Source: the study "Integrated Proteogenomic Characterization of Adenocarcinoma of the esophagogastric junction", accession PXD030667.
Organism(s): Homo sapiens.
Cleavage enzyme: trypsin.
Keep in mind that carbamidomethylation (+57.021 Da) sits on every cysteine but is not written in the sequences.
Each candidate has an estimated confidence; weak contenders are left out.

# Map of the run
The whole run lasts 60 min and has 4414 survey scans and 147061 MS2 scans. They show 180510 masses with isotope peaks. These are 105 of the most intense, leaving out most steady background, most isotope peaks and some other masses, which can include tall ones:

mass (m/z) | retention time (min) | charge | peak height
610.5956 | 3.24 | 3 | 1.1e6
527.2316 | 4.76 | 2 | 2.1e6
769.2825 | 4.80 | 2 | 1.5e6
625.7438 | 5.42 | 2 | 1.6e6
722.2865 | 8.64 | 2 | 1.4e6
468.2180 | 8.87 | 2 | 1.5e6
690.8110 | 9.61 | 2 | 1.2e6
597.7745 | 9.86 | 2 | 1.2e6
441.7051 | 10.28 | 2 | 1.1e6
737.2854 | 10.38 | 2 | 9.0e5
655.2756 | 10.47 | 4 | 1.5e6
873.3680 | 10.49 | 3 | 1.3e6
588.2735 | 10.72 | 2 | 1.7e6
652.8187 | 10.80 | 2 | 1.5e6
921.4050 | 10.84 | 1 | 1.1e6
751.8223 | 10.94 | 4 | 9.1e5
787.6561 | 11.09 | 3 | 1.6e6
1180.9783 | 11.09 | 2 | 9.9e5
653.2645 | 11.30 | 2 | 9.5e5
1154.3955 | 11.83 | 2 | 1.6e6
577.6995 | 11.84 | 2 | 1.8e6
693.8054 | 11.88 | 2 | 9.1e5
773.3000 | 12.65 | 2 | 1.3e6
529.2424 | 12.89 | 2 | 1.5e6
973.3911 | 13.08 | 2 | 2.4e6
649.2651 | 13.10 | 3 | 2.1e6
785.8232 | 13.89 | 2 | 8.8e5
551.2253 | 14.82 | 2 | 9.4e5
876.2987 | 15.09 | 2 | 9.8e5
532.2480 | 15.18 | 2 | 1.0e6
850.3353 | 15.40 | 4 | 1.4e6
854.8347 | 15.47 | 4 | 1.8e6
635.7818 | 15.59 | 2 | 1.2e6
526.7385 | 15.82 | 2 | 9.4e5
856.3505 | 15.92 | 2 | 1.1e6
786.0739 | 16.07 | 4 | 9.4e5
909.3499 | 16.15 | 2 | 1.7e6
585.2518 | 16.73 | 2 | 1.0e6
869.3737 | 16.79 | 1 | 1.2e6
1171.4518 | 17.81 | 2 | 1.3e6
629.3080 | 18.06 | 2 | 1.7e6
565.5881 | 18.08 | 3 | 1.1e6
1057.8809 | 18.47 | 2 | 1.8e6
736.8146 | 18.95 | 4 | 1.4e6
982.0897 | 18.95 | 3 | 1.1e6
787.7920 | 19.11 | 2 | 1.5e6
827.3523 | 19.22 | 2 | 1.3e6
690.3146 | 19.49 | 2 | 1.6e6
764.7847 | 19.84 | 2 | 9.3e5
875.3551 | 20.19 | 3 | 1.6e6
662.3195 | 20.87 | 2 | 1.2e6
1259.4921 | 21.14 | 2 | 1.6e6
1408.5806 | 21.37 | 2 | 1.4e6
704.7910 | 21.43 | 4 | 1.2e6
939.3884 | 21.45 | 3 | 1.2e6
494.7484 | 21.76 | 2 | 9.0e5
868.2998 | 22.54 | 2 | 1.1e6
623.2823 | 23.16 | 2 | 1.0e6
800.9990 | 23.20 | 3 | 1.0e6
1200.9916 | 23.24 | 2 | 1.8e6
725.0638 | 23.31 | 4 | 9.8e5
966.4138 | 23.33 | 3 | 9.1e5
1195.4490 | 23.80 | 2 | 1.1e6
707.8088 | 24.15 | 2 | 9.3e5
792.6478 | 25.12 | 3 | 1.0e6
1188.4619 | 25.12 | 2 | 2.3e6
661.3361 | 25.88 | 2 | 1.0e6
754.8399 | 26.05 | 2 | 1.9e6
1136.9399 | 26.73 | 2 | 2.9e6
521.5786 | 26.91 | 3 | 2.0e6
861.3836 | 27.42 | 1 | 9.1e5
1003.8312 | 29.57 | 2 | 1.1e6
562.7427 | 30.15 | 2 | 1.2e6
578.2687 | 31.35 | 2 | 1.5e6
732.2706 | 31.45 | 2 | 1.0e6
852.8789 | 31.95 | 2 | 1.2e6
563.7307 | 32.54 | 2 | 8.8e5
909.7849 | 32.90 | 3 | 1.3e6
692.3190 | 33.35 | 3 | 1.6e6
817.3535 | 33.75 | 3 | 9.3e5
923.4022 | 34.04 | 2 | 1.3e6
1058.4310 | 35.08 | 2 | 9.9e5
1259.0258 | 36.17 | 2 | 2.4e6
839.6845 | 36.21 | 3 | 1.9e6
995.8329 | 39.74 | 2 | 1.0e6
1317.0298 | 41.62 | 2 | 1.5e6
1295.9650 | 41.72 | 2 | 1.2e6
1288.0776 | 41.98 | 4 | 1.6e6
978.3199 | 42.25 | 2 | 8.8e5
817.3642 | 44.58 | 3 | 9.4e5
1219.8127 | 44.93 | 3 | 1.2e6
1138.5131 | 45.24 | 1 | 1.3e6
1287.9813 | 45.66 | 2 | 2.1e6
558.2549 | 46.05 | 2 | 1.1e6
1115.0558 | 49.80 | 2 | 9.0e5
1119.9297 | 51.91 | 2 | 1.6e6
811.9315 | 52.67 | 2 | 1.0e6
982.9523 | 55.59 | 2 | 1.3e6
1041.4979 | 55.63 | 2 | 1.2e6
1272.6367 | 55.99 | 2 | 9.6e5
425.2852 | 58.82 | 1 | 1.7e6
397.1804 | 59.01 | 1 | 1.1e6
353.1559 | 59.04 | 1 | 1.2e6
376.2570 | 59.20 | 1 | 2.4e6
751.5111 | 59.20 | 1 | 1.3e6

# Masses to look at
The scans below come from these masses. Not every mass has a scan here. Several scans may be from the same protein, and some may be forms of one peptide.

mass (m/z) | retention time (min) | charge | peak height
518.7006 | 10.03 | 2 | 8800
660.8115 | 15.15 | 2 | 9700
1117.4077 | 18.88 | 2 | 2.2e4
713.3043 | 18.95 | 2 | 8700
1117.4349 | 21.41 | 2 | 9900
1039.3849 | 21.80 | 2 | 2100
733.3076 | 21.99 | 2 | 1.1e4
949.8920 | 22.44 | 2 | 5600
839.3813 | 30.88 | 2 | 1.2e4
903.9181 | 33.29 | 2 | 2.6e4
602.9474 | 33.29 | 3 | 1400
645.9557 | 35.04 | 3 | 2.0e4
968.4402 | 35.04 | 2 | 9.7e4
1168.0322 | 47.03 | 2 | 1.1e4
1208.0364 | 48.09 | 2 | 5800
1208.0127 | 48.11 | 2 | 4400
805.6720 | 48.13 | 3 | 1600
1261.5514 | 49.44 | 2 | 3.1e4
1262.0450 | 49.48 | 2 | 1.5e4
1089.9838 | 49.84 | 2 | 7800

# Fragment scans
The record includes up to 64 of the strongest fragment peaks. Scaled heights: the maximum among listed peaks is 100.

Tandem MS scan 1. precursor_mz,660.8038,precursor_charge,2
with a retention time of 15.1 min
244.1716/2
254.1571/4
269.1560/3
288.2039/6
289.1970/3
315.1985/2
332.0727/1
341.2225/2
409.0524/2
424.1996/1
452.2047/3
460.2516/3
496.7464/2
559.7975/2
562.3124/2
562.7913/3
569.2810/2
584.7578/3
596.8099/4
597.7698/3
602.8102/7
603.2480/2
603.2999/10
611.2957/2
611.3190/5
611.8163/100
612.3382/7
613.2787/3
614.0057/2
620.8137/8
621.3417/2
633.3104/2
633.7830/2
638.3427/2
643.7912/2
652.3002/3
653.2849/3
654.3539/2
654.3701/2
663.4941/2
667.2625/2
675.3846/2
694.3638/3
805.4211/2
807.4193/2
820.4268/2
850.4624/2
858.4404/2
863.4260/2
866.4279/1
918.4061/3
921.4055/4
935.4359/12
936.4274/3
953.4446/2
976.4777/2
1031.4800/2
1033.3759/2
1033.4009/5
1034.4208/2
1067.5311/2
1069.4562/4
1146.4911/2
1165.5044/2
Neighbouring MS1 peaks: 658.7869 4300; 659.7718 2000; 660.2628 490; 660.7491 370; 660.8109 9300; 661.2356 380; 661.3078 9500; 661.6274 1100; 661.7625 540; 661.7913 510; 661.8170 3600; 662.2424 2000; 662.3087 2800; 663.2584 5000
Putative IDs:
#1 RPAPSGGAS(+79.97)GDLR, 85%
#2 none of these, 15%
Annotated peaks: b2 at 254.1571 | y2 at 288.2039 | y4 at 460.2516 | precursor-H3PO4++ at 611.8163 | precursor-NH3++ at 652.3002 | b8 at 694.3638 | b11-H3PO4 at 935.4359 | b11 at 1033.4009 | b12 at 1146.4911

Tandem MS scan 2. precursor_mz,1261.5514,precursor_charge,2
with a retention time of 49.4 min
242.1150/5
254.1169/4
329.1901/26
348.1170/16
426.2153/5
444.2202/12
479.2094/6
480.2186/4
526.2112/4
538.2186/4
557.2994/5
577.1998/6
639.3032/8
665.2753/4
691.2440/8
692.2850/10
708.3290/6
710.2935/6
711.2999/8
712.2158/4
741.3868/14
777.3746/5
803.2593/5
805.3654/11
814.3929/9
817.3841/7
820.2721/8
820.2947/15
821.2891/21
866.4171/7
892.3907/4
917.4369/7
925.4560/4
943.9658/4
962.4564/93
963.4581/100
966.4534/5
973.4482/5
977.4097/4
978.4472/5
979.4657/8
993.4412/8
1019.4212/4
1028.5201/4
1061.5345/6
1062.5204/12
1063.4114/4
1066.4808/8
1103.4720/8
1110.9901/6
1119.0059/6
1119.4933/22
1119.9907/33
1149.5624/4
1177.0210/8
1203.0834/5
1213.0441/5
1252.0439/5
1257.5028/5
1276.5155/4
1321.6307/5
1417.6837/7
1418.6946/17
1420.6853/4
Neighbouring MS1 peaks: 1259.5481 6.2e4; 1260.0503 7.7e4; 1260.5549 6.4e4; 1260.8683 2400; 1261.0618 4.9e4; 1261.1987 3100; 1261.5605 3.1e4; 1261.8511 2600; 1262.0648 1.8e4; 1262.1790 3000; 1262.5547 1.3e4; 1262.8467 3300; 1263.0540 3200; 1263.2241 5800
Putative IDs:
#1 DSYLSGSLSSGSLSGSES(+79.97)PSLDPGR, 65%
#2 DSYLSGSLSSGSLSGS(+79.97)ESPSLDPGR, 10%
#3 DSYLSGSLSSGSLS(+79.97)GSESPSLDPGR, 5%
#4 none of these, 20%
The fragments leave the site open.
Annotated peaks, taking the likeliest candidate: y3 at 329.1901 | b3-H2O at 348.1170 | y4 at 444.2202 | b4 at 479.2094 | y5 at 557.2994 | b7-H2O at 692.2850 | b7 at 710.2935 | y7 at 741.3868 | b8-H2O at 805.3654 | b9-H2O at 892.3907 | y21-H3PO4++ at 973.4482

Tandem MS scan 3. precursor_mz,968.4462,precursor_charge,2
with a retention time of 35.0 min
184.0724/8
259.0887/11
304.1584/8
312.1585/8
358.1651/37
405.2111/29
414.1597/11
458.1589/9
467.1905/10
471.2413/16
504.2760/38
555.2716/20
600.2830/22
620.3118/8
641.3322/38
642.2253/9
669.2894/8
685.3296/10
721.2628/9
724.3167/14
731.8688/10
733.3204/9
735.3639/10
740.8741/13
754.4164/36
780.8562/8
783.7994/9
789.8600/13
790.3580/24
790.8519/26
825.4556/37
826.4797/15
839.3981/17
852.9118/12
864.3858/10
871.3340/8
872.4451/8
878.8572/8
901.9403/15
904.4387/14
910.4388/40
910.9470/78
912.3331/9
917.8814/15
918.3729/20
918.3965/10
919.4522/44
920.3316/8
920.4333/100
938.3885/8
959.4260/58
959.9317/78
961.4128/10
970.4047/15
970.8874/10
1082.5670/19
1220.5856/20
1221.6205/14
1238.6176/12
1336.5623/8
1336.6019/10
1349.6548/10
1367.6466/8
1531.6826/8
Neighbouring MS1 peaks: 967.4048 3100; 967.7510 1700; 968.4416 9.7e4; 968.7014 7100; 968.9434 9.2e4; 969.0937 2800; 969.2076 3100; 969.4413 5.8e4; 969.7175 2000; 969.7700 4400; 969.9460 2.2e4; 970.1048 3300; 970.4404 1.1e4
Putative IDs:
#1 EEVLES(+79.97)SQEALHVTER, 50%
#2 EEVLESS(+79.97)QEALHVTER, 45%
The fragments leave the site open.
Annotated peaks, taking the likeliest candidate: b2 at 259.0887 | y2 at 304.1584 | b3 at 358.1651 | y3 at 405.2111 | b4 at 471.2413 | y4 at 504.2760 | b5 at 600.2830 | y5 at 641.3322 | y12-H2O++ at 724.3167 | y12++ at 733.3204 | y13-H3PO4++ at 740.8741 | y6 at 754.4164 | y13-H2O++ at 780.8562 | y13++ at 789.8600 | y13++ isotope at 790.3580 | y7 at 825.4556 | y14++ at 839.3981 | precursor-H3PO4++ at 919.4522 | precursor-H2O++ at 959.4260 | precursor-NH3++ at 959.9317 | y9 at 1082.5670 | y11-H3PO4 at 1238.6176 | y11 at 1336.6019 | y12-H3PO4 at 1367.6466 | b13 at 1531.6826

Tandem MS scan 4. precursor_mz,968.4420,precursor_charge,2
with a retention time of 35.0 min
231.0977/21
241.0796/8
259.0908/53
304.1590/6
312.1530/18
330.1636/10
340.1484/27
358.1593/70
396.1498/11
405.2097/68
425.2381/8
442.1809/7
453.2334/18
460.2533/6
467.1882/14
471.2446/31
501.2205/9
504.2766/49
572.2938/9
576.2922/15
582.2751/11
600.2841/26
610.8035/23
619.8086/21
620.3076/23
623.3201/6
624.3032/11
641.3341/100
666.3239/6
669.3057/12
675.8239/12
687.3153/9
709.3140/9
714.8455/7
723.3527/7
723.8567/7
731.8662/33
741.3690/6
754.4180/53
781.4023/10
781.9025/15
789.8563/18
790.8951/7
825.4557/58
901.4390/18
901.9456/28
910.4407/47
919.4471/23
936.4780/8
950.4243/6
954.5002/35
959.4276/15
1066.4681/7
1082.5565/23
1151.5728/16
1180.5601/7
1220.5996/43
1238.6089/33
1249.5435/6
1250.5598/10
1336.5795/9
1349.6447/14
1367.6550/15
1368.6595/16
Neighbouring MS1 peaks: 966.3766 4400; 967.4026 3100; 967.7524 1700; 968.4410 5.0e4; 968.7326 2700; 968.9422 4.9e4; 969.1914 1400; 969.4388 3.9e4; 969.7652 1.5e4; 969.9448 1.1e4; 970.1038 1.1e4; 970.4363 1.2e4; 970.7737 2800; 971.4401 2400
Putative IDs:
#1 EEVLESS(+79.97)QEALHVTER, 99%
Annotated peaks: a2 at 231.0977 | b2-H2O at 241.0796 | b2 at 259.0908 | y2 at 304.1590 | a3 at 330.1636 | b3-H2O at 340.1484 | b3 at 358.1593 | y3 at 405.2097 | b4-H2O at 453.2334 | b4 at 471.2446 | y4 at 504.2766 | a5 at 572.2938 | y10-H3PO4++ at 576.2922 | b5-H2O at 582.2751 | b5 at 600.2841 | y11-H3PO4++ at 619.8086 | y11-H3PO4++ isotope at 620.3076 | y5-H2O at 623.3201 | y5-NH3 at 624.3032 | y5 at 641.3341 | b6-H2O at 669.3057 | b6 at 687.3153 | y6 at 754.4180 | y13++ at 789.8563 | y7 at 825.4557 | precursor-H3PO4++ at 919.4471 | y8-H2O at 936.4780 | y8 at 954.5002 | precursor-H2O++ at 959.4276 | y9 at 1082.5565 | y10-H3PO4 at 1151.5728 | y11-H3PO4 at 1238.6089 | y10 at 1249.5435 | y11 at 1336.5795 | y12-H3PO4 at 1367.6550 | y12-H3PO4 isotope at 1368.6595

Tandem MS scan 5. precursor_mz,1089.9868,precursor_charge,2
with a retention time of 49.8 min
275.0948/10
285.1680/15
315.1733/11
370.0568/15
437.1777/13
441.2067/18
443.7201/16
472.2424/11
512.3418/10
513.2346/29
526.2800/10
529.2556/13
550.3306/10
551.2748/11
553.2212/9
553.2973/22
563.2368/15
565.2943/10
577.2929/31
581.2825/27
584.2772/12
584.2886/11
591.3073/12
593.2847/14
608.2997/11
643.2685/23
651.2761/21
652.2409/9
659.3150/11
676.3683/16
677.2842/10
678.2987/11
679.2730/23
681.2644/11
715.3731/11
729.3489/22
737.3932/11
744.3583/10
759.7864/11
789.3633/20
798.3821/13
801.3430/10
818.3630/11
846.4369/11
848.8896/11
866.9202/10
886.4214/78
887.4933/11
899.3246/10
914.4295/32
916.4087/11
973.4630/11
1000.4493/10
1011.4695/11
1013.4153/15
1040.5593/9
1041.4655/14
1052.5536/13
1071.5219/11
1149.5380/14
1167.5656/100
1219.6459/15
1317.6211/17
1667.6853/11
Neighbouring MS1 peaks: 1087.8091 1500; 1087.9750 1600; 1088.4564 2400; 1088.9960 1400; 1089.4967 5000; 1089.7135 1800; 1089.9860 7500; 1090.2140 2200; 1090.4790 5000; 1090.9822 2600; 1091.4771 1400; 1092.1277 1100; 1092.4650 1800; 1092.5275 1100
Putative IDs:
#1 LSDS(+79.97)PVFDAPPSPPDSLSDR, 75%
#2 LS(+79.97)DSPVFDAPPSPPDSLSDR, 10%
The fragments leave the site open.
Annotated peaks, taking the likeliest candidate: y4-H2O at 472.2424 | y5 at 577.2929 | b6-H3PO4 at 581.2825 | y11++ at 584.2886 | a6 at 651.2761 | b6 at 679.2730 | y7 at 789.3633 | y8 at 886.4214 | b9-H3PO4 at 914.4295 | y9 at 973.4630 | b10-H3PO4 at 1011.4695 | y11-H2O at 1149.5380 | y11 at 1167.5656

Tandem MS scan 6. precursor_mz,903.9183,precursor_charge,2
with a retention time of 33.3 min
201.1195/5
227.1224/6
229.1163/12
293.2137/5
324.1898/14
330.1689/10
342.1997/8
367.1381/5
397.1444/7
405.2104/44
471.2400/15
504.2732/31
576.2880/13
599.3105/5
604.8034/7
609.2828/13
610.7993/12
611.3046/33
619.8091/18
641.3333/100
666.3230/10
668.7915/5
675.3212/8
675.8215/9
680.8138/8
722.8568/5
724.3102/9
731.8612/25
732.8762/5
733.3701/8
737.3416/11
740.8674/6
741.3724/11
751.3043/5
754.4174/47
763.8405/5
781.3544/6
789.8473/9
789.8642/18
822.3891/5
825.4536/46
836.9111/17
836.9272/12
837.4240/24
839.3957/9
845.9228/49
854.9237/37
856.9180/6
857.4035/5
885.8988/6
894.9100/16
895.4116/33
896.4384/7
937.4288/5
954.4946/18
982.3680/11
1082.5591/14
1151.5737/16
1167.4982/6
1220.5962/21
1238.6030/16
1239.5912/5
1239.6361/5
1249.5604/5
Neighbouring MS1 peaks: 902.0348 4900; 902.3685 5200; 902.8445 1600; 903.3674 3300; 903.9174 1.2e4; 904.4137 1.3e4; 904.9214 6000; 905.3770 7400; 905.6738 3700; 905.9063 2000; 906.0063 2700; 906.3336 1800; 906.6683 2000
Compared with scan 4, this peptide measures about 129.05 Da lighter. Recurring here: that scan's y4, y5, y6, y7, y8, y9, y10 and y13++. Shifted by that mass: that scan's b3 to 229.1163 (b2 here), b4 to 342.1997 (b3 here), b5 to 471.2400 (b4 here).
Putative IDs:
#1 EVLESS(+79.97)QEALHVTER, 99%
Annotated peaks: a2 at 201.1195 | b2 at 229.1163 | b3-H2O at 324.1898 | b3 at 342.1997 | y3 at 405.2104 | b4 at 471.2400 | y4 at 504.2732 | y10-H3PO4++ at 576.2880 | y11-H3PO4++ at 619.8091 | y5 at 641.3333 | y11++ at 668.7915 | y12-H2O++ at 724.3102 | y13-H3PO4++ at 740.8674 | y6 at 754.4174 | y13-NH3++ at 781.3544 | y13++ at 789.8642 | y7 at 825.4536 | y14++ at 839.3957 | precursor-H3PO4++ at 854.9237 | precursor-H2O++ at 894.9100 | precursor-NH3++ at 895.4116 | y8 at 954.4946 | b8 at 982.3680 | y9 at 1082.5591 | y10-H3PO4 at 1151.5737 | y11-H3PO4 at 1238.6030 | y10 at 1249.5604

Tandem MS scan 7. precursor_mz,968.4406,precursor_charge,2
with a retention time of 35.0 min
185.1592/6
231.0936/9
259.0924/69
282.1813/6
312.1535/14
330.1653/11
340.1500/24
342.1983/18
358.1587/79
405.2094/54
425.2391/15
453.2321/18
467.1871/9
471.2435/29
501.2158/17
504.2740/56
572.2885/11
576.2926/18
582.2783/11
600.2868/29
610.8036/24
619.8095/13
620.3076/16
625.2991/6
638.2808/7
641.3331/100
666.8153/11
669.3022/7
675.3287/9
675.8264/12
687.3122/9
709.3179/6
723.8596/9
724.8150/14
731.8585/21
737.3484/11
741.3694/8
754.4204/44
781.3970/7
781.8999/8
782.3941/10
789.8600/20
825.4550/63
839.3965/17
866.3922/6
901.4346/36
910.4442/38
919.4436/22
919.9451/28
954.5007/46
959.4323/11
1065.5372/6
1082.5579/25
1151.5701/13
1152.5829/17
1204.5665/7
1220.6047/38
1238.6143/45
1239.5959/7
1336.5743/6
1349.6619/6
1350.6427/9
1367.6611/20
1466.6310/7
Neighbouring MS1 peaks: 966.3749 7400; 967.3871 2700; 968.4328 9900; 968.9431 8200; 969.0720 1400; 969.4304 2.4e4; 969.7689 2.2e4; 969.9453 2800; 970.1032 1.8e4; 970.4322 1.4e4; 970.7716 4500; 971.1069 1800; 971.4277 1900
The same precursor as scan 4 and at about the same time. The peaks in common include scan 4's y4, y5, y6, y7, y8, y9, y11 and y13++.
Putative IDs:
#1 EEVLESS(+79.97)QEALHVTER, 99%
Annotated peaks: a2 at 231.0936 | b2 at 259.0924 | a3 at 330.1653 | b3-H2O at 340.1500 | b3 at 358.1587 | y3 at 405.2094 | b4-H2O at 453.2321 | b4 at 471.2435 | y4 at 504.2740 | a5 at 572.2885 | y10-H3PO4++ at 576.2926 | b5-H2O at 582.2783 | b5 at 600.2868 | y11-H3PO4++ at 619.8095 | y11-H3PO4++ isotope at 620.3076 | y5 at 641.3331 | b6-H2O at 669.3022 | b6 at 687.3122 | y12-NH3++ at 724.8150 | y6 at 754.4204 | y13++ at 789.8600 | y7 at 825.4550 | y14++ at 839.3965 | precursor-H3PO4++ at 919.4436 | precursor-H3PO4++ isotope at 919.9451 | y8 at 954.5007 | precursor-H2O++ at 959.4323 | y9-NH3 at 1065.5372 | y9 at 1082.5579 | y10-H3PO4 at 1151.5701 | y10-H3PO4 isotope at 1152.5829 | y11-H3PO4 at 1238.6143 | y11 at 1336.5743 | y12-H3PO4 at 1367.6611

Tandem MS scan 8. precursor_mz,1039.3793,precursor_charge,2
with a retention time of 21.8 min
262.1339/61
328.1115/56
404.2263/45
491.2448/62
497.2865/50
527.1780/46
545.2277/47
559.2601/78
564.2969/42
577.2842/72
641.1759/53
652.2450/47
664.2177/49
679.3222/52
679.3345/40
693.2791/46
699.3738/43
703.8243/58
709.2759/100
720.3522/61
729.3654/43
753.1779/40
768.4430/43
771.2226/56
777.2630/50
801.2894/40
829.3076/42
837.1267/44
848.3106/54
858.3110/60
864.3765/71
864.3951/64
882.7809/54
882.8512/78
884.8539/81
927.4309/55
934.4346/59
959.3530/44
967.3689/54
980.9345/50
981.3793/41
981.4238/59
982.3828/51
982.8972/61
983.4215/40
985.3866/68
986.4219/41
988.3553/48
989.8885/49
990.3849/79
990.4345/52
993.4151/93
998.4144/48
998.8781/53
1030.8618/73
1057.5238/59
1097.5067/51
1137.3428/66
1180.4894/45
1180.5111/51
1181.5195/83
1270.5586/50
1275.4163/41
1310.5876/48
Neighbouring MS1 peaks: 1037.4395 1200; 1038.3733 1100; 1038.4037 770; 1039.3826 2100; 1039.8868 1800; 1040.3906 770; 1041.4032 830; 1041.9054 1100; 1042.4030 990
Putative IDs:
#1 S(+79.97)QEESEEGEEDATSEVDK, 80%
#2 SQEES(+79.97)EEGEEDATSEVDK, 10%
The fragments leave the site open.
Annotated peaks, taking the likeliest candidate: y5 at 577.2842 | b5 at 641.1759 | b7-H3PO4 at 801.2894 | b8-H3PO4 at 858.3110 | y8 at 864.3951 | y16-H2O++ at 882.8512 | precursor-H3PO4++ at 990.3849 | precursor-NH3++ at 1030.8618

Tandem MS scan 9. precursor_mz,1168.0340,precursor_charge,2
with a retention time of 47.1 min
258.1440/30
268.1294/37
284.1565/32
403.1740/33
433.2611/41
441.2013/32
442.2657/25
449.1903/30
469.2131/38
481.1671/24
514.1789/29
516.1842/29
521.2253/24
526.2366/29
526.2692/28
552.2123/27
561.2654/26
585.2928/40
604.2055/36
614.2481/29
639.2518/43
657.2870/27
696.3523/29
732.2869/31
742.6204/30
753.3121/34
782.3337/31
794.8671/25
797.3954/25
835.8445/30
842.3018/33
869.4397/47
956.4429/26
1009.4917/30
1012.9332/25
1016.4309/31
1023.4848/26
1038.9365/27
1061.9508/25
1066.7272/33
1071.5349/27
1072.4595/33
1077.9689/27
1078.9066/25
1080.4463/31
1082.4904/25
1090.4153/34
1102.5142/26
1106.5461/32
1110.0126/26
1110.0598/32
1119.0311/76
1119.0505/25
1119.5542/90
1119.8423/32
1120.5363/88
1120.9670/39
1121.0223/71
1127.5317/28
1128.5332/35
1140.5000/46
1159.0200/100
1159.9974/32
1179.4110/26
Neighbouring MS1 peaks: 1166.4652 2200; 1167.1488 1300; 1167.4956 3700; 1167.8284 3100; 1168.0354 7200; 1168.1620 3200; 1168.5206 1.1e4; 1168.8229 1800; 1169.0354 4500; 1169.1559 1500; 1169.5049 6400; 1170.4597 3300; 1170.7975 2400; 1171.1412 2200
Putative IDs:
#1 RLSDS(+79.97)PVFDAPPSPPDSLSDR, 40%
#2 RLS(+79.97)DSPVFDAPPSPPDSLSDR, 20%
#3 none of these, 40%
The fragments leave the site open.
Annotated peaks, taking the likeliest candidate: b5 at 639.2518 | y9-NH3 at 956.4429 | b19++ at 1023.4848 | b20-NH3++ at 1072.4595 | b9-NH3 at 1080.4463 | precursor-H3PO4++ at 1119.0505 | precursor-H2O++ at 1159.0200

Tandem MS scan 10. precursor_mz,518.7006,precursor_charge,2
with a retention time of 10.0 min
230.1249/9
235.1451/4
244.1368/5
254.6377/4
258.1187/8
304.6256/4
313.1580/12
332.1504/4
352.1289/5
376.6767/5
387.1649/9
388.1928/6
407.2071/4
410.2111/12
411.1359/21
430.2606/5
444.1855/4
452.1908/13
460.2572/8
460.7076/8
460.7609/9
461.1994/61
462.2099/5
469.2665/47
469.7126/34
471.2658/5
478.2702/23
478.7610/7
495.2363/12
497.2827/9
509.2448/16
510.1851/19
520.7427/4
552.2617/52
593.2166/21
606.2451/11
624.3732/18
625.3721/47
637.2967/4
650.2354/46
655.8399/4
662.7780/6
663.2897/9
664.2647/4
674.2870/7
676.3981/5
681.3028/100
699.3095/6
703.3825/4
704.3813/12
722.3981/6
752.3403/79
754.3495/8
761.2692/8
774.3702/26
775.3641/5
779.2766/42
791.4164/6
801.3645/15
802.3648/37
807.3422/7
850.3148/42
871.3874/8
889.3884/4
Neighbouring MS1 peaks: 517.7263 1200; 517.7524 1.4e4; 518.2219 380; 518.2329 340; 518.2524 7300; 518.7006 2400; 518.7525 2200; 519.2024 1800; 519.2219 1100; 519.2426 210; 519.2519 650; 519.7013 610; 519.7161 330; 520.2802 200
Putative IDs:
#1 WAEGGGHS(+79.97)R, 99%
Annotated peaks: a2 at 230.1249 | y2-H3PO4 at 244.1368 | b2 at 258.1187 | y8-H3PO4++ at 376.6767 | b3 at 387.1649 | b4 at 444.1855 | precursor-H3PO4++ at 469.7126 | y5-H3PO4 at 495.2363 | precursor-NH3++ at 510.1851 | y6-H3PO4 at 552.2617 | y5 at 593.2166 | y6 at 650.2354 | y7-H3PO4 at 681.3028 | y8-H3PO4 at 752.3403 | y7-H2O at 761.2692 | y7 at 779.2766 | y8 at 850.3148

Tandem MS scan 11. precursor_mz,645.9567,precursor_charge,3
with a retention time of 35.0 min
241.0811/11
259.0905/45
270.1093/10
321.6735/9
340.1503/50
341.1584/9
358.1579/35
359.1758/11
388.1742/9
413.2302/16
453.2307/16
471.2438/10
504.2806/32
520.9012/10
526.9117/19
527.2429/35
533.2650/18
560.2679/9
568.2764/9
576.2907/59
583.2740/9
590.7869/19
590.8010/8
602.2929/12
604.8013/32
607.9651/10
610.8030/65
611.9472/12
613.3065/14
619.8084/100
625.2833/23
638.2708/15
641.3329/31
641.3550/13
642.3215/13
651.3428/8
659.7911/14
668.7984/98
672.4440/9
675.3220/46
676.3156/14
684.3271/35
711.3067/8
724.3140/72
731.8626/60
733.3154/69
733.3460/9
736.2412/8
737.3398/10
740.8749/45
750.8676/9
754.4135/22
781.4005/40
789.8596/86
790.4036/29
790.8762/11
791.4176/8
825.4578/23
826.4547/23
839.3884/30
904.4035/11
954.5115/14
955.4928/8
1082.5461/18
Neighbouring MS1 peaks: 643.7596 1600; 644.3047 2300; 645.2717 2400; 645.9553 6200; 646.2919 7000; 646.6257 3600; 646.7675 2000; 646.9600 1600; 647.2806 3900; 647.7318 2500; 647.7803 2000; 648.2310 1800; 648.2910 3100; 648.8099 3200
Same neutral mass as scan 7, at another charge and at about the same time. Shared peaks include that scan's y4, y5, y6, y7, y8, y9, y13++ and y14++.
Putative IDs:
#1 EEVLESS(+79.97)QEALHVTER, 98%
Annotated peaks: b2-H2O at 241.0811 | b2 at 259.0905 | b3-H2O at 340.1503 | b3 at 358.1579 | y3-NH3 at 388.1742 | y7++ at 413.2302 | b4-H2O at 453.2307 | b4 at 471.2438 | y4 at 504.2806 | y9-NH3++ at 533.2650 | y10-H3PO4++ at 576.2907 | precursor-H3PO4+++ at 613.3065 | y11-H3PO4++ at 619.8084 | y10++ at 625.2833 | y5 at 641.3329 | y11-H2O++ at 659.7911 | y11++ at 668.7984 | y12-H3PO4++ at 684.3271 | y12-H2O++ at 724.3140 | y12++ at 733.3154 | y13-H3PO4++ at 740.8749 | y6 at 754.4135 | y13++ at 789.8596 | y14-H3PO4++ at 790.4036 | y7 at 825.4578 | y7 isotope at 826.4547 | y14++ at 839.3884 | y8 at 954.5115 | y9 at 1082.5461

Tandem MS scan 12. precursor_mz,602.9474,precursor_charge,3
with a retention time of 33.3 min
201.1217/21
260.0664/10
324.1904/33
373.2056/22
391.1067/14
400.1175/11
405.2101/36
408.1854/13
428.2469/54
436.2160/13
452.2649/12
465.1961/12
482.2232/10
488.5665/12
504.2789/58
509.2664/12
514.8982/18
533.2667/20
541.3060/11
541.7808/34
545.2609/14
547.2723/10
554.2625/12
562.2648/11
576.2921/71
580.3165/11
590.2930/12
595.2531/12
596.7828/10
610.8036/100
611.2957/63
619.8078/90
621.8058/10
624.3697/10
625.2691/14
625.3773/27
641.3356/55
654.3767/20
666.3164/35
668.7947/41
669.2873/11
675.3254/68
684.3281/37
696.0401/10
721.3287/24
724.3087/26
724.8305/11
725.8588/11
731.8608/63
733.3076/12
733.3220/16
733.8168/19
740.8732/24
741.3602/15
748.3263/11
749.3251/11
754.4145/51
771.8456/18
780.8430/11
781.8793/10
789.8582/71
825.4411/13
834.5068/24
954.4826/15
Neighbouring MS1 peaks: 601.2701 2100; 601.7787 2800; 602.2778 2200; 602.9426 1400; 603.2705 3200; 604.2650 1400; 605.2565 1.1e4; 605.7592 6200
Same neutral mass as scan 6, in a different charge state and at about the same time. Recurring here: scan 6's y3, y4, y5, y6, y8, y11++ and y13++.
Putative IDs:
#1 EVLESS(+79.97)QEALHVTER, 98%
Annotated peaks: a2 at 201.1217 | b3-H2O at 324.1904 | y3 at 405.2101 | y4 at 504.2789 | y9-NH3++ at 533.2667 | y9++ at 541.7808 | y10-H3PO4++ at 576.2921 | y11-H3PO4++ at 619.8078 | y5 at 641.3356 | y11++ at 668.7947 | y12-H3PO4++ at 684.3281 | y12-H2O++ at 724.3087 | y12++ at 733.3220 | y12++ isotope at 733.8168 | y13-H3PO4++ at 740.8732 | y6 at 754.4145 | y13-H2O++ at 780.8430 | y13++ at 789.8582 | y8 at 954.4826

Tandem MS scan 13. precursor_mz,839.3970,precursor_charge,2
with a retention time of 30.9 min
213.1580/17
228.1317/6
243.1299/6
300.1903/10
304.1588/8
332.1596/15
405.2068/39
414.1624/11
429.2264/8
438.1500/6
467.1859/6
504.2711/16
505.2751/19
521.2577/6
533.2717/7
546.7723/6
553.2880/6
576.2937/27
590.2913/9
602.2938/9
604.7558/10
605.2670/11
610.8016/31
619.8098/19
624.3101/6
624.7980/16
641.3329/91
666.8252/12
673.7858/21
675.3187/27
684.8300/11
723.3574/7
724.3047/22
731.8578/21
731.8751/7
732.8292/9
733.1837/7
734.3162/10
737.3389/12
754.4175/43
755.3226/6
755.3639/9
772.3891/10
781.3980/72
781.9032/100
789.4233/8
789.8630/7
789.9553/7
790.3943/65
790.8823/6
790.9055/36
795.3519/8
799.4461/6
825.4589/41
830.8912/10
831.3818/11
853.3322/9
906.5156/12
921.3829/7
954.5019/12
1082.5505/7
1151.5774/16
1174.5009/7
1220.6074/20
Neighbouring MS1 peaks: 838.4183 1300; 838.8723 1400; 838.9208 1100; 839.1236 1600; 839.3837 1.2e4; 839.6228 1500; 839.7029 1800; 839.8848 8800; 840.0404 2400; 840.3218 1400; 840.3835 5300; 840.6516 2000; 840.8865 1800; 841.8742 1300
Compared with scan 12, the neutral mass is about 129.04 Da lighter. Recurring here: scan 12's y3, y4, y5, y6, y8 and y13++.
Putative IDs:
#1 VLESS(+79.97)QEALHVTER, 98%
Annotated peaks: b2 at 213.1580 | y2 at 304.1588 | y3 at 405.2068 | b4 at 429.2264 | y4 at 504.2711 | y9-NH3++ at 533.2717 | y10-H3PO4++ at 576.2937 | y11-H3PO4++ at 619.8098 | y5-NH3 at 624.3101 | y5 at 641.3329 | b6 at 724.3047 | y6 at 754.4175 | b7-H3PO4 at 755.3639 | y13++ at 789.8630 | precursor-H3PO4++ at 790.3943 | y7 at 825.4589 | precursor-NH3++ at 830.8912 | b7 at 853.3322 | y8 at 954.5019 | y9 at 1082.5505 | y10-H3PO4 at 1151.5774 | b10 at 1174.5009

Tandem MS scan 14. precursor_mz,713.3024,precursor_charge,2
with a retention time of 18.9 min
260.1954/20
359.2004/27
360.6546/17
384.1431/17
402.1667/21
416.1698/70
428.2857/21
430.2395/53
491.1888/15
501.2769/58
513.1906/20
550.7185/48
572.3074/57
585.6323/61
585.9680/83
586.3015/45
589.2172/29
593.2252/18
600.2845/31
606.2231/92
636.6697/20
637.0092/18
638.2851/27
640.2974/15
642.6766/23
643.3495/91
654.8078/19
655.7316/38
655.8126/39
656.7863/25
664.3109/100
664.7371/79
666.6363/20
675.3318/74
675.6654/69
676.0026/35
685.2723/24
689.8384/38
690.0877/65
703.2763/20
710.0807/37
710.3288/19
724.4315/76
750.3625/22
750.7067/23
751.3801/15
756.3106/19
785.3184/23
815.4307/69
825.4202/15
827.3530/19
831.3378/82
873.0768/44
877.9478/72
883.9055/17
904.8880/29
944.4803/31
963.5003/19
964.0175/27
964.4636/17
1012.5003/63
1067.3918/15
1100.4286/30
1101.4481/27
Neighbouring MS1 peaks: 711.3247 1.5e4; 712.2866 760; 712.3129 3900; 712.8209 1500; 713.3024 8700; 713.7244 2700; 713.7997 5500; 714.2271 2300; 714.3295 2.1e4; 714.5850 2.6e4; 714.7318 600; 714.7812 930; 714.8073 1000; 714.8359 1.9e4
Putative IDs:
#1 GAGS(+79.97)EETAAAAAPSR, 99%
Annotated peaks: y3 at 359.2004 | b5-H3PO4 at 384.1431 | y4 at 430.2395 | y5 at 501.2769 | b6-H3PO4 at 513.1906 | y6 at 572.3074 | y13-H3PO4++ at 600.2845 | y7 at 643.3495 | precursor-H3PO4++ at 664.3109 | b8-H3PO4 at 685.2723 | b9-H3PO4 at 756.3106 | y9 at 815.4307 | b10-H3PO4 at 827.3530 | y10 at 944.4803 | b12 at 1067.3918

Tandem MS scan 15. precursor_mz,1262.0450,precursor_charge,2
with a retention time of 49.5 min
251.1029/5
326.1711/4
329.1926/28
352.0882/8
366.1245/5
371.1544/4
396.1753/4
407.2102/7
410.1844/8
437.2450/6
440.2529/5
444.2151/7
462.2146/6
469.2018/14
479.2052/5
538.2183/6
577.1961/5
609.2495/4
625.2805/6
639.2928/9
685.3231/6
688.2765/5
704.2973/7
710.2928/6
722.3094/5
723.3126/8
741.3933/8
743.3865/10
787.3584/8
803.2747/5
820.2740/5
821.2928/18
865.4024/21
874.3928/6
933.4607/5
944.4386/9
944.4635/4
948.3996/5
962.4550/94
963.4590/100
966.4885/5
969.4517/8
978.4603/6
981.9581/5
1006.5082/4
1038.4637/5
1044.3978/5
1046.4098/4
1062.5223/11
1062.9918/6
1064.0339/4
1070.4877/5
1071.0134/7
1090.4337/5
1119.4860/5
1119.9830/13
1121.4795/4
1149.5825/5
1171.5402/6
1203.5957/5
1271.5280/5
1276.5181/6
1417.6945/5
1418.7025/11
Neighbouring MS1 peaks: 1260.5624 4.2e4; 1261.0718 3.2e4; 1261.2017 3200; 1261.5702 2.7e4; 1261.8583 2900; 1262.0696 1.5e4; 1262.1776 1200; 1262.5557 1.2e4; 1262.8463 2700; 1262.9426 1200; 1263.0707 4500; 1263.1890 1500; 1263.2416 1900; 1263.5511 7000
Putative IDs:
#1 DSYLSGSLSSGSLSGSES(+79.97)PSLDPGR picked at isotope +1, 45%
#2 DSYLSGSLSSGSLSGS(+79.97)ESPSLDPGR picked at isotope +1, 5%
#3 DSYLSGSLSSGSLS(+79.97)GSESPSLDPGR picked at isotope +1, 5%
#4 none of these, 45%
The fragments leave the site open.
Annotated peaks, taking the likeliest candidate: y3 at 329.1926 | b3 at 366.1245 | y4 at 444.2151 | b4 at 479.2052 | b7 at 710.2928 | y7 at 741.3933 | y22-NH3++ at 1070.4877

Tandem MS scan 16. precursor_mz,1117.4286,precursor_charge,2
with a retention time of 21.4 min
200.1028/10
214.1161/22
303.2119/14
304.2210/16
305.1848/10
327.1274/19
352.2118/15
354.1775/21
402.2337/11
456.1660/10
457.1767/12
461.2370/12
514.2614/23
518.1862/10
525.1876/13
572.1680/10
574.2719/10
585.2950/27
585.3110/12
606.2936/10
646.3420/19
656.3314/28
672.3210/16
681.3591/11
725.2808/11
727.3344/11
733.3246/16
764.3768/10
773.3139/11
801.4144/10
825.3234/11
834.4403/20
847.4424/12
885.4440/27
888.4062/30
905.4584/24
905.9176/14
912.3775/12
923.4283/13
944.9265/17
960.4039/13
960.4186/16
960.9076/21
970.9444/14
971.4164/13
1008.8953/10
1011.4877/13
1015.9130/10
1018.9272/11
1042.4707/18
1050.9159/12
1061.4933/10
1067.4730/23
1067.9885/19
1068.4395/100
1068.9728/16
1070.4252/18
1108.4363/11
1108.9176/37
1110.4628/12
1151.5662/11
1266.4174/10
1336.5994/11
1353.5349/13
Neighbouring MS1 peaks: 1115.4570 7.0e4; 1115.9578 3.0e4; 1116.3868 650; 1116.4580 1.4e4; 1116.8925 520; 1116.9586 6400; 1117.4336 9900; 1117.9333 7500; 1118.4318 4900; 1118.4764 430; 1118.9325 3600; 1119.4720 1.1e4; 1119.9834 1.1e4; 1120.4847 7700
Putative IDs:
#1 S(+79.97)QEESEEGEEDATSEVDKR, 85%
#2 SQEES(+79.97)EEGEEDATSEVDKR, 5%
The fragments leave the site open.
Annotated peaks, taking the likeliest candidate: y2 at 303.2119 | b3-H3PO4 at 327.1274 | b4-H3PO4 at 456.1660 | y5 at 646.3420 | y7 at 834.4403 | y8 at 905.4584 | y17-H2O++ at 960.9076 | precursor-H3PO4++ at 1068.4395 | precursor-H2O++ at 1108.4363 | precursor-NH3++ at 1108.9176

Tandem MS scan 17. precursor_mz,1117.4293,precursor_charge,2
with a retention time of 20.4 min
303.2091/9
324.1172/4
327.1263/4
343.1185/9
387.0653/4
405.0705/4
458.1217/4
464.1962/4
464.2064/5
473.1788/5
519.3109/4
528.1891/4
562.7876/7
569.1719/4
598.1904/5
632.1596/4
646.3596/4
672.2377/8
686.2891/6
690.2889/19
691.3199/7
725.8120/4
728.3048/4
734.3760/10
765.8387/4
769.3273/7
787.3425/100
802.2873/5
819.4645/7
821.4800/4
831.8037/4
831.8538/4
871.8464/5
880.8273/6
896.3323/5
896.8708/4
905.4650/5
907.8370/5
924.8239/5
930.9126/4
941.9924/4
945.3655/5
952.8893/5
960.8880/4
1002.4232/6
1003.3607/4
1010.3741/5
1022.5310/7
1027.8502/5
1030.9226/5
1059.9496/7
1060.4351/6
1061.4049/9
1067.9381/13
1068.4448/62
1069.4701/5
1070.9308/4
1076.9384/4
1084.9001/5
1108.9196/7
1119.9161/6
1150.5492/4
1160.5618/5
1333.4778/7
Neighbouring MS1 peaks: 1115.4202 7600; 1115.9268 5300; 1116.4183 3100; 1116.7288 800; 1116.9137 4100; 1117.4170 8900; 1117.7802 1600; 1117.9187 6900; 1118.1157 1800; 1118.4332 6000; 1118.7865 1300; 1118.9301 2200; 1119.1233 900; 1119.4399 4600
Putative IDs:
#1 SQEESEEGEEDATS(+79.97)EVDKR, 50%
#2 SQEES(+79.97)EEGEEDATSEVDKR, 25%
#3 SQEESEEGEEDAT(+79.97)SEVDKR, 10%
#4 none of these, 15%
The fragments leave the site open.
Annotated peaks, taking the likeliest candidate: y2 at 303.2091 | b3-H2O at 327.1263 | y5 at 646.3596 | b6-H2O at 672.2377 | b7-NH3 at 802.2873 | y15-H3PO4++ at 831.8538 | y15-H2O++ at 871.8464 | y16++ at 945.3655 | y17-H3PO4++ at 960.8880 | precursor-H3PO4++ at 1068.4448 | precursor-NH3++ at 1108.9196

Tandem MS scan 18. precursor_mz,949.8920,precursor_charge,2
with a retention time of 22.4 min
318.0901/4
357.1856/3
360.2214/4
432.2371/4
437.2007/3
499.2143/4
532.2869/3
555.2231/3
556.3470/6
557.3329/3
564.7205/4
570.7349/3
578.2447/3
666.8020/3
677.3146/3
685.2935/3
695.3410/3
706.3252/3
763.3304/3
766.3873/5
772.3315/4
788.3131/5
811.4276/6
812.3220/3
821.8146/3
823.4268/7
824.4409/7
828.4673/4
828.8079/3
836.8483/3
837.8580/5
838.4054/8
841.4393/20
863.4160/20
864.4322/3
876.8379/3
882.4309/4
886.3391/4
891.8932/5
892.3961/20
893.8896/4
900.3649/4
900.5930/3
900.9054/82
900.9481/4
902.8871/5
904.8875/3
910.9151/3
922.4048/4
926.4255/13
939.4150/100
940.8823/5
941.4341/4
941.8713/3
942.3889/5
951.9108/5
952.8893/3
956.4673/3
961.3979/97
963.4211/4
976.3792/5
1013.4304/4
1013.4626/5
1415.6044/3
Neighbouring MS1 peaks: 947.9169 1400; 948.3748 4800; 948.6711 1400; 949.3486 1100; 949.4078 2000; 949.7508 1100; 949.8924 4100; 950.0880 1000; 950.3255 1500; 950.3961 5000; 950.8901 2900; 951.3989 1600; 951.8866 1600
Putative IDs:
#1 KEEGS(+79.97)FQSCSFCKPK, 95%
Annotated peaks: y4 at 532.2869 | y6 at 766.3873 | y13-H3PO4++ at 772.3315 | y13-H2O++ at 812.3220 | y14-H3PO4++ at 836.8483 | b14++ at 876.8379 | b7 at 886.3391 | precursor-H3PO4++ at 900.9054 | y7 at 926.4255 | precursor-H2O++ at 940.8823 | y8 at 1013.4626

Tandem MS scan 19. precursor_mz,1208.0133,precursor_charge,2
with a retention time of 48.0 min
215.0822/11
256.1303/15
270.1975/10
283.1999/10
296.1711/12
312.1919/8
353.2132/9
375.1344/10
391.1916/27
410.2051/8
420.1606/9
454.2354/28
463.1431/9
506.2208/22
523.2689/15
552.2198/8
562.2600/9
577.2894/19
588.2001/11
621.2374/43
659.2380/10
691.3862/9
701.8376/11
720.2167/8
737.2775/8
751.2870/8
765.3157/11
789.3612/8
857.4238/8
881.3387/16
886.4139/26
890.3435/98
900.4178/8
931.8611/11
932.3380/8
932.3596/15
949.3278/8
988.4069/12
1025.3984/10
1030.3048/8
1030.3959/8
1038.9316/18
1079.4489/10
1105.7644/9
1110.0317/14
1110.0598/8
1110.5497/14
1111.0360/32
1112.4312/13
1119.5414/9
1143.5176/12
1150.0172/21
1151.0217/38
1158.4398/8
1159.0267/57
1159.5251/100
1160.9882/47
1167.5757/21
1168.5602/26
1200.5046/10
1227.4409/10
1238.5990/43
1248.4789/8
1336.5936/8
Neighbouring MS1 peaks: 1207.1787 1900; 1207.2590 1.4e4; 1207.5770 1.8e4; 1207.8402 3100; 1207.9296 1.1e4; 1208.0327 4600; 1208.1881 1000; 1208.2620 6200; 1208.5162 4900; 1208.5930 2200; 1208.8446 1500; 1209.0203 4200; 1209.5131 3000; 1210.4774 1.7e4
Putative IDs:
#1 RLS(+79.97)DS(+79.97)PVFDAPPSPPDSLSDR, 90%
Annotated peaks: b2 at 270.1975 | b3-NH3 at 420.1606 | b4-H3PO4 at 454.2354 | b4 at 552.2198 | y5 at 577.2894 | b5-H3PO4 at 621.2374 | b13++ at 765.3157 | y7 at 789.3612 | y8 at 886.4139 | b9-H3PO4 at 1079.4489 | b20-NH3++ at 1112.4312 | precursor-H3PO4++ at 1159.0267 | precursor-H3PO4++ isotope at 1159.5251 | y11 at 1167.5757 | y12 at 1238.5990 | b10 at 1248.4789 | y13-NH3 at 1336.5936

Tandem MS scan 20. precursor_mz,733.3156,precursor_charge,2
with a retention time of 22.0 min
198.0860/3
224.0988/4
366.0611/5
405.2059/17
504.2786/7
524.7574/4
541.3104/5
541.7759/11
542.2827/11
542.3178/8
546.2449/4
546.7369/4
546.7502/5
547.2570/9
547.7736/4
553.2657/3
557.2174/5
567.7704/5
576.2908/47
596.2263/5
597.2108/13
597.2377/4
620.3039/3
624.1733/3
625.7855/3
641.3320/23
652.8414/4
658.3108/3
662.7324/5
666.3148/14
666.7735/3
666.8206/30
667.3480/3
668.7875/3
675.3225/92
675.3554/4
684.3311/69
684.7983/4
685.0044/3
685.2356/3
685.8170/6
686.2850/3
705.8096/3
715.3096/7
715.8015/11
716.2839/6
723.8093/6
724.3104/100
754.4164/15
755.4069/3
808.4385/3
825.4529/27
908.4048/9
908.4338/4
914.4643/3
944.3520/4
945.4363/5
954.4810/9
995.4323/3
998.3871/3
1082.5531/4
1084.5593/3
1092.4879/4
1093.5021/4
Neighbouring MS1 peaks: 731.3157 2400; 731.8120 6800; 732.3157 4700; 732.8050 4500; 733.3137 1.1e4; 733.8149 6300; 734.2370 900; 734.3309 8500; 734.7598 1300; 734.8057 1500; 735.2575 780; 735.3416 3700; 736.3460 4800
Relative to scan 13, this peptide measures about 212.16 Da lighter. Shared peaks include scan 13's y3, y4, y5, y6, y7 and y9.
Putative IDs:
#1 ESS(+79.97)QEALHVTER, 95%
Annotated peaks: y3 at 405.2059 | y4 at 504.2786 | y9++ at 541.7759 | y9++ isotope at 542.2827 | y10-H3PO4++ at 576.2908 | y5 at 641.3320 | y11++ at 668.7875 | precursor-H3PO4++ at 684.3311 | precursor-H2O++ at 724.3104 | y6 at 754.4164 | y7 at 825.4529 | b8-H2O at 944.3520 | y9 at 1082.5531

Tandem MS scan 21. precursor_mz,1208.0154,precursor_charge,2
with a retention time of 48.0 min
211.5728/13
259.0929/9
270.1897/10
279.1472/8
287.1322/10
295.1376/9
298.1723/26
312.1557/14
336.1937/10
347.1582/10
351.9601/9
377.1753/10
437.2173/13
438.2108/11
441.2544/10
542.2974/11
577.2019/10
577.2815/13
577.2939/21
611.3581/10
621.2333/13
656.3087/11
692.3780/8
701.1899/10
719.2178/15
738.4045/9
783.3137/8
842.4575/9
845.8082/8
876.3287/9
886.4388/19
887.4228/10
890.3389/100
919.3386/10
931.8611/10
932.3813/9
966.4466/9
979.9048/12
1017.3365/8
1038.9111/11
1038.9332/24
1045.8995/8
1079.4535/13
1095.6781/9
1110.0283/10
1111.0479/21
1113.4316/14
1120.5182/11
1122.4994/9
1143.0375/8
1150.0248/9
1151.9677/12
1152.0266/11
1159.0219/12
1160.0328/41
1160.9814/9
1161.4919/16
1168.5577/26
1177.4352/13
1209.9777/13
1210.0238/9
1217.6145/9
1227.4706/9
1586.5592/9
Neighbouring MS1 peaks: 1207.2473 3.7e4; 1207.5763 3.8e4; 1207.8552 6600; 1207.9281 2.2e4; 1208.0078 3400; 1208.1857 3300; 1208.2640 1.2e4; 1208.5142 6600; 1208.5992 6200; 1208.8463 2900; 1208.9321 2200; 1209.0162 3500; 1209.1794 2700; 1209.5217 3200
Putative IDs:
#1 RLS(+79.97)DS(+79.97)PVFDAPPSPPDSLSDR, 90%
Annotated peaks: b2 at 270.1897 | y3 at 377.1753 | y5 at 577.2939 | b5-H3PO4 at 621.2333 | b5 at 719.2178 | y8 at 886.4388 | b9-H3PO4 at 1079.4535 | precursor-H3PO4++ at 1159.0219 | b9 at 1177.4352

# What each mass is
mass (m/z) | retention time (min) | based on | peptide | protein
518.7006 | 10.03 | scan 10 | WAEGGGHS(+79.97)R | CHGB
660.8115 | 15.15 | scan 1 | RPAPSGGAS(+79.97)GDLR | ZFP36L2
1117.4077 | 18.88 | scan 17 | SQEESEEGEEDATS(+79.97)EVDKR (site uncertain) | CHGB
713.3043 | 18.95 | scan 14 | GAGS(+79.97)EETAAAAAPSR | AP3B2
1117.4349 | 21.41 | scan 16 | S(+79.97)QEESEEGEEDATSEVDKR (site uncertain) | CHGB
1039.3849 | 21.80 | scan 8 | S(+79.97)QEESEEGEEDATSEVDK (site uncertain) | CHGB
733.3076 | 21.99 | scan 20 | ESS(+79.97)QEALHVTER | GREM1
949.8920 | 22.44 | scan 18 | KEEGS(+79.97)FQSCSFCKPK | GREM1
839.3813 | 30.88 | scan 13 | VLESS(+79.97)QEALHVTER | GREM1
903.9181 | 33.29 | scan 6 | EVLESS(+79.97)QEALHVTER | GREM1
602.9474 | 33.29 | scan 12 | EVLESS(+79.97)QEALHVTER | GREM1
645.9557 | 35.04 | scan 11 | EEVLESS(+79.97)QEALHVTER | GREM1
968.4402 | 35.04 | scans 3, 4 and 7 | EEVLESS(+79.97)QEALHVTER | GREM1
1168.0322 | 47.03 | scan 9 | RLSDS(+79.97)PVFDAPPSPPDSLSDR (only a guess) | ZFP36L2, if the peptide is right
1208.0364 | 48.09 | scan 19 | RLS(+79.97)DS(+79.97)PVFDAPPSPPDSLSDR | ZFP36L2
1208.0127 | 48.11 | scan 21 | RLS(+79.97)DS(+79.97)PVFDAPPSPPDSLSDR | ZFP36L2
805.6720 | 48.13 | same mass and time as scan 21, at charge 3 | RLS(+79.97)DS(+79.97)PVFDAPPSPPDSLSDR | ZFP36L2
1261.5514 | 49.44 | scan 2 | DSYLSGSLSSGSLSGSES(+79.97)PSLDPGR (uncertain) | ZFP36L2, if the peptide is right
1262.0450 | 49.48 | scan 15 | DSYLSGSLSSGSLSGSES(+79.97)PSLDPGR picked at isotope +1 (only a guess) | ZFP36L2, if the peptide is right
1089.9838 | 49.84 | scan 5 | LSDS(+79.97)PVFDAPPSPPDSLSDR (site uncertain) | ZFP36L2

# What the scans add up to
- Scans 1, 5, 19 and 21: 3 peptides of mRNA decay activator protein ZFP36L2 (ZFP36L2, P47974). These scans cover residues 222-234 and 436-456 of its 494 residues. Scans 2, 9 and 15 may belong here too.
- Scans 3, 4, 6, 7, 11, 12, 13, 18 and 20: 5 peptides of Gremlin-1 (GREM1, O60565). These scans cover residues 71-86 and 133-147 of its 184 residues.
- Scans 8, 10, 16 and 17: 3 peptides of Secretogranin-1 (CHGB, P05060). These scans cover residues 123-131 and 259-277 of its 677 residues.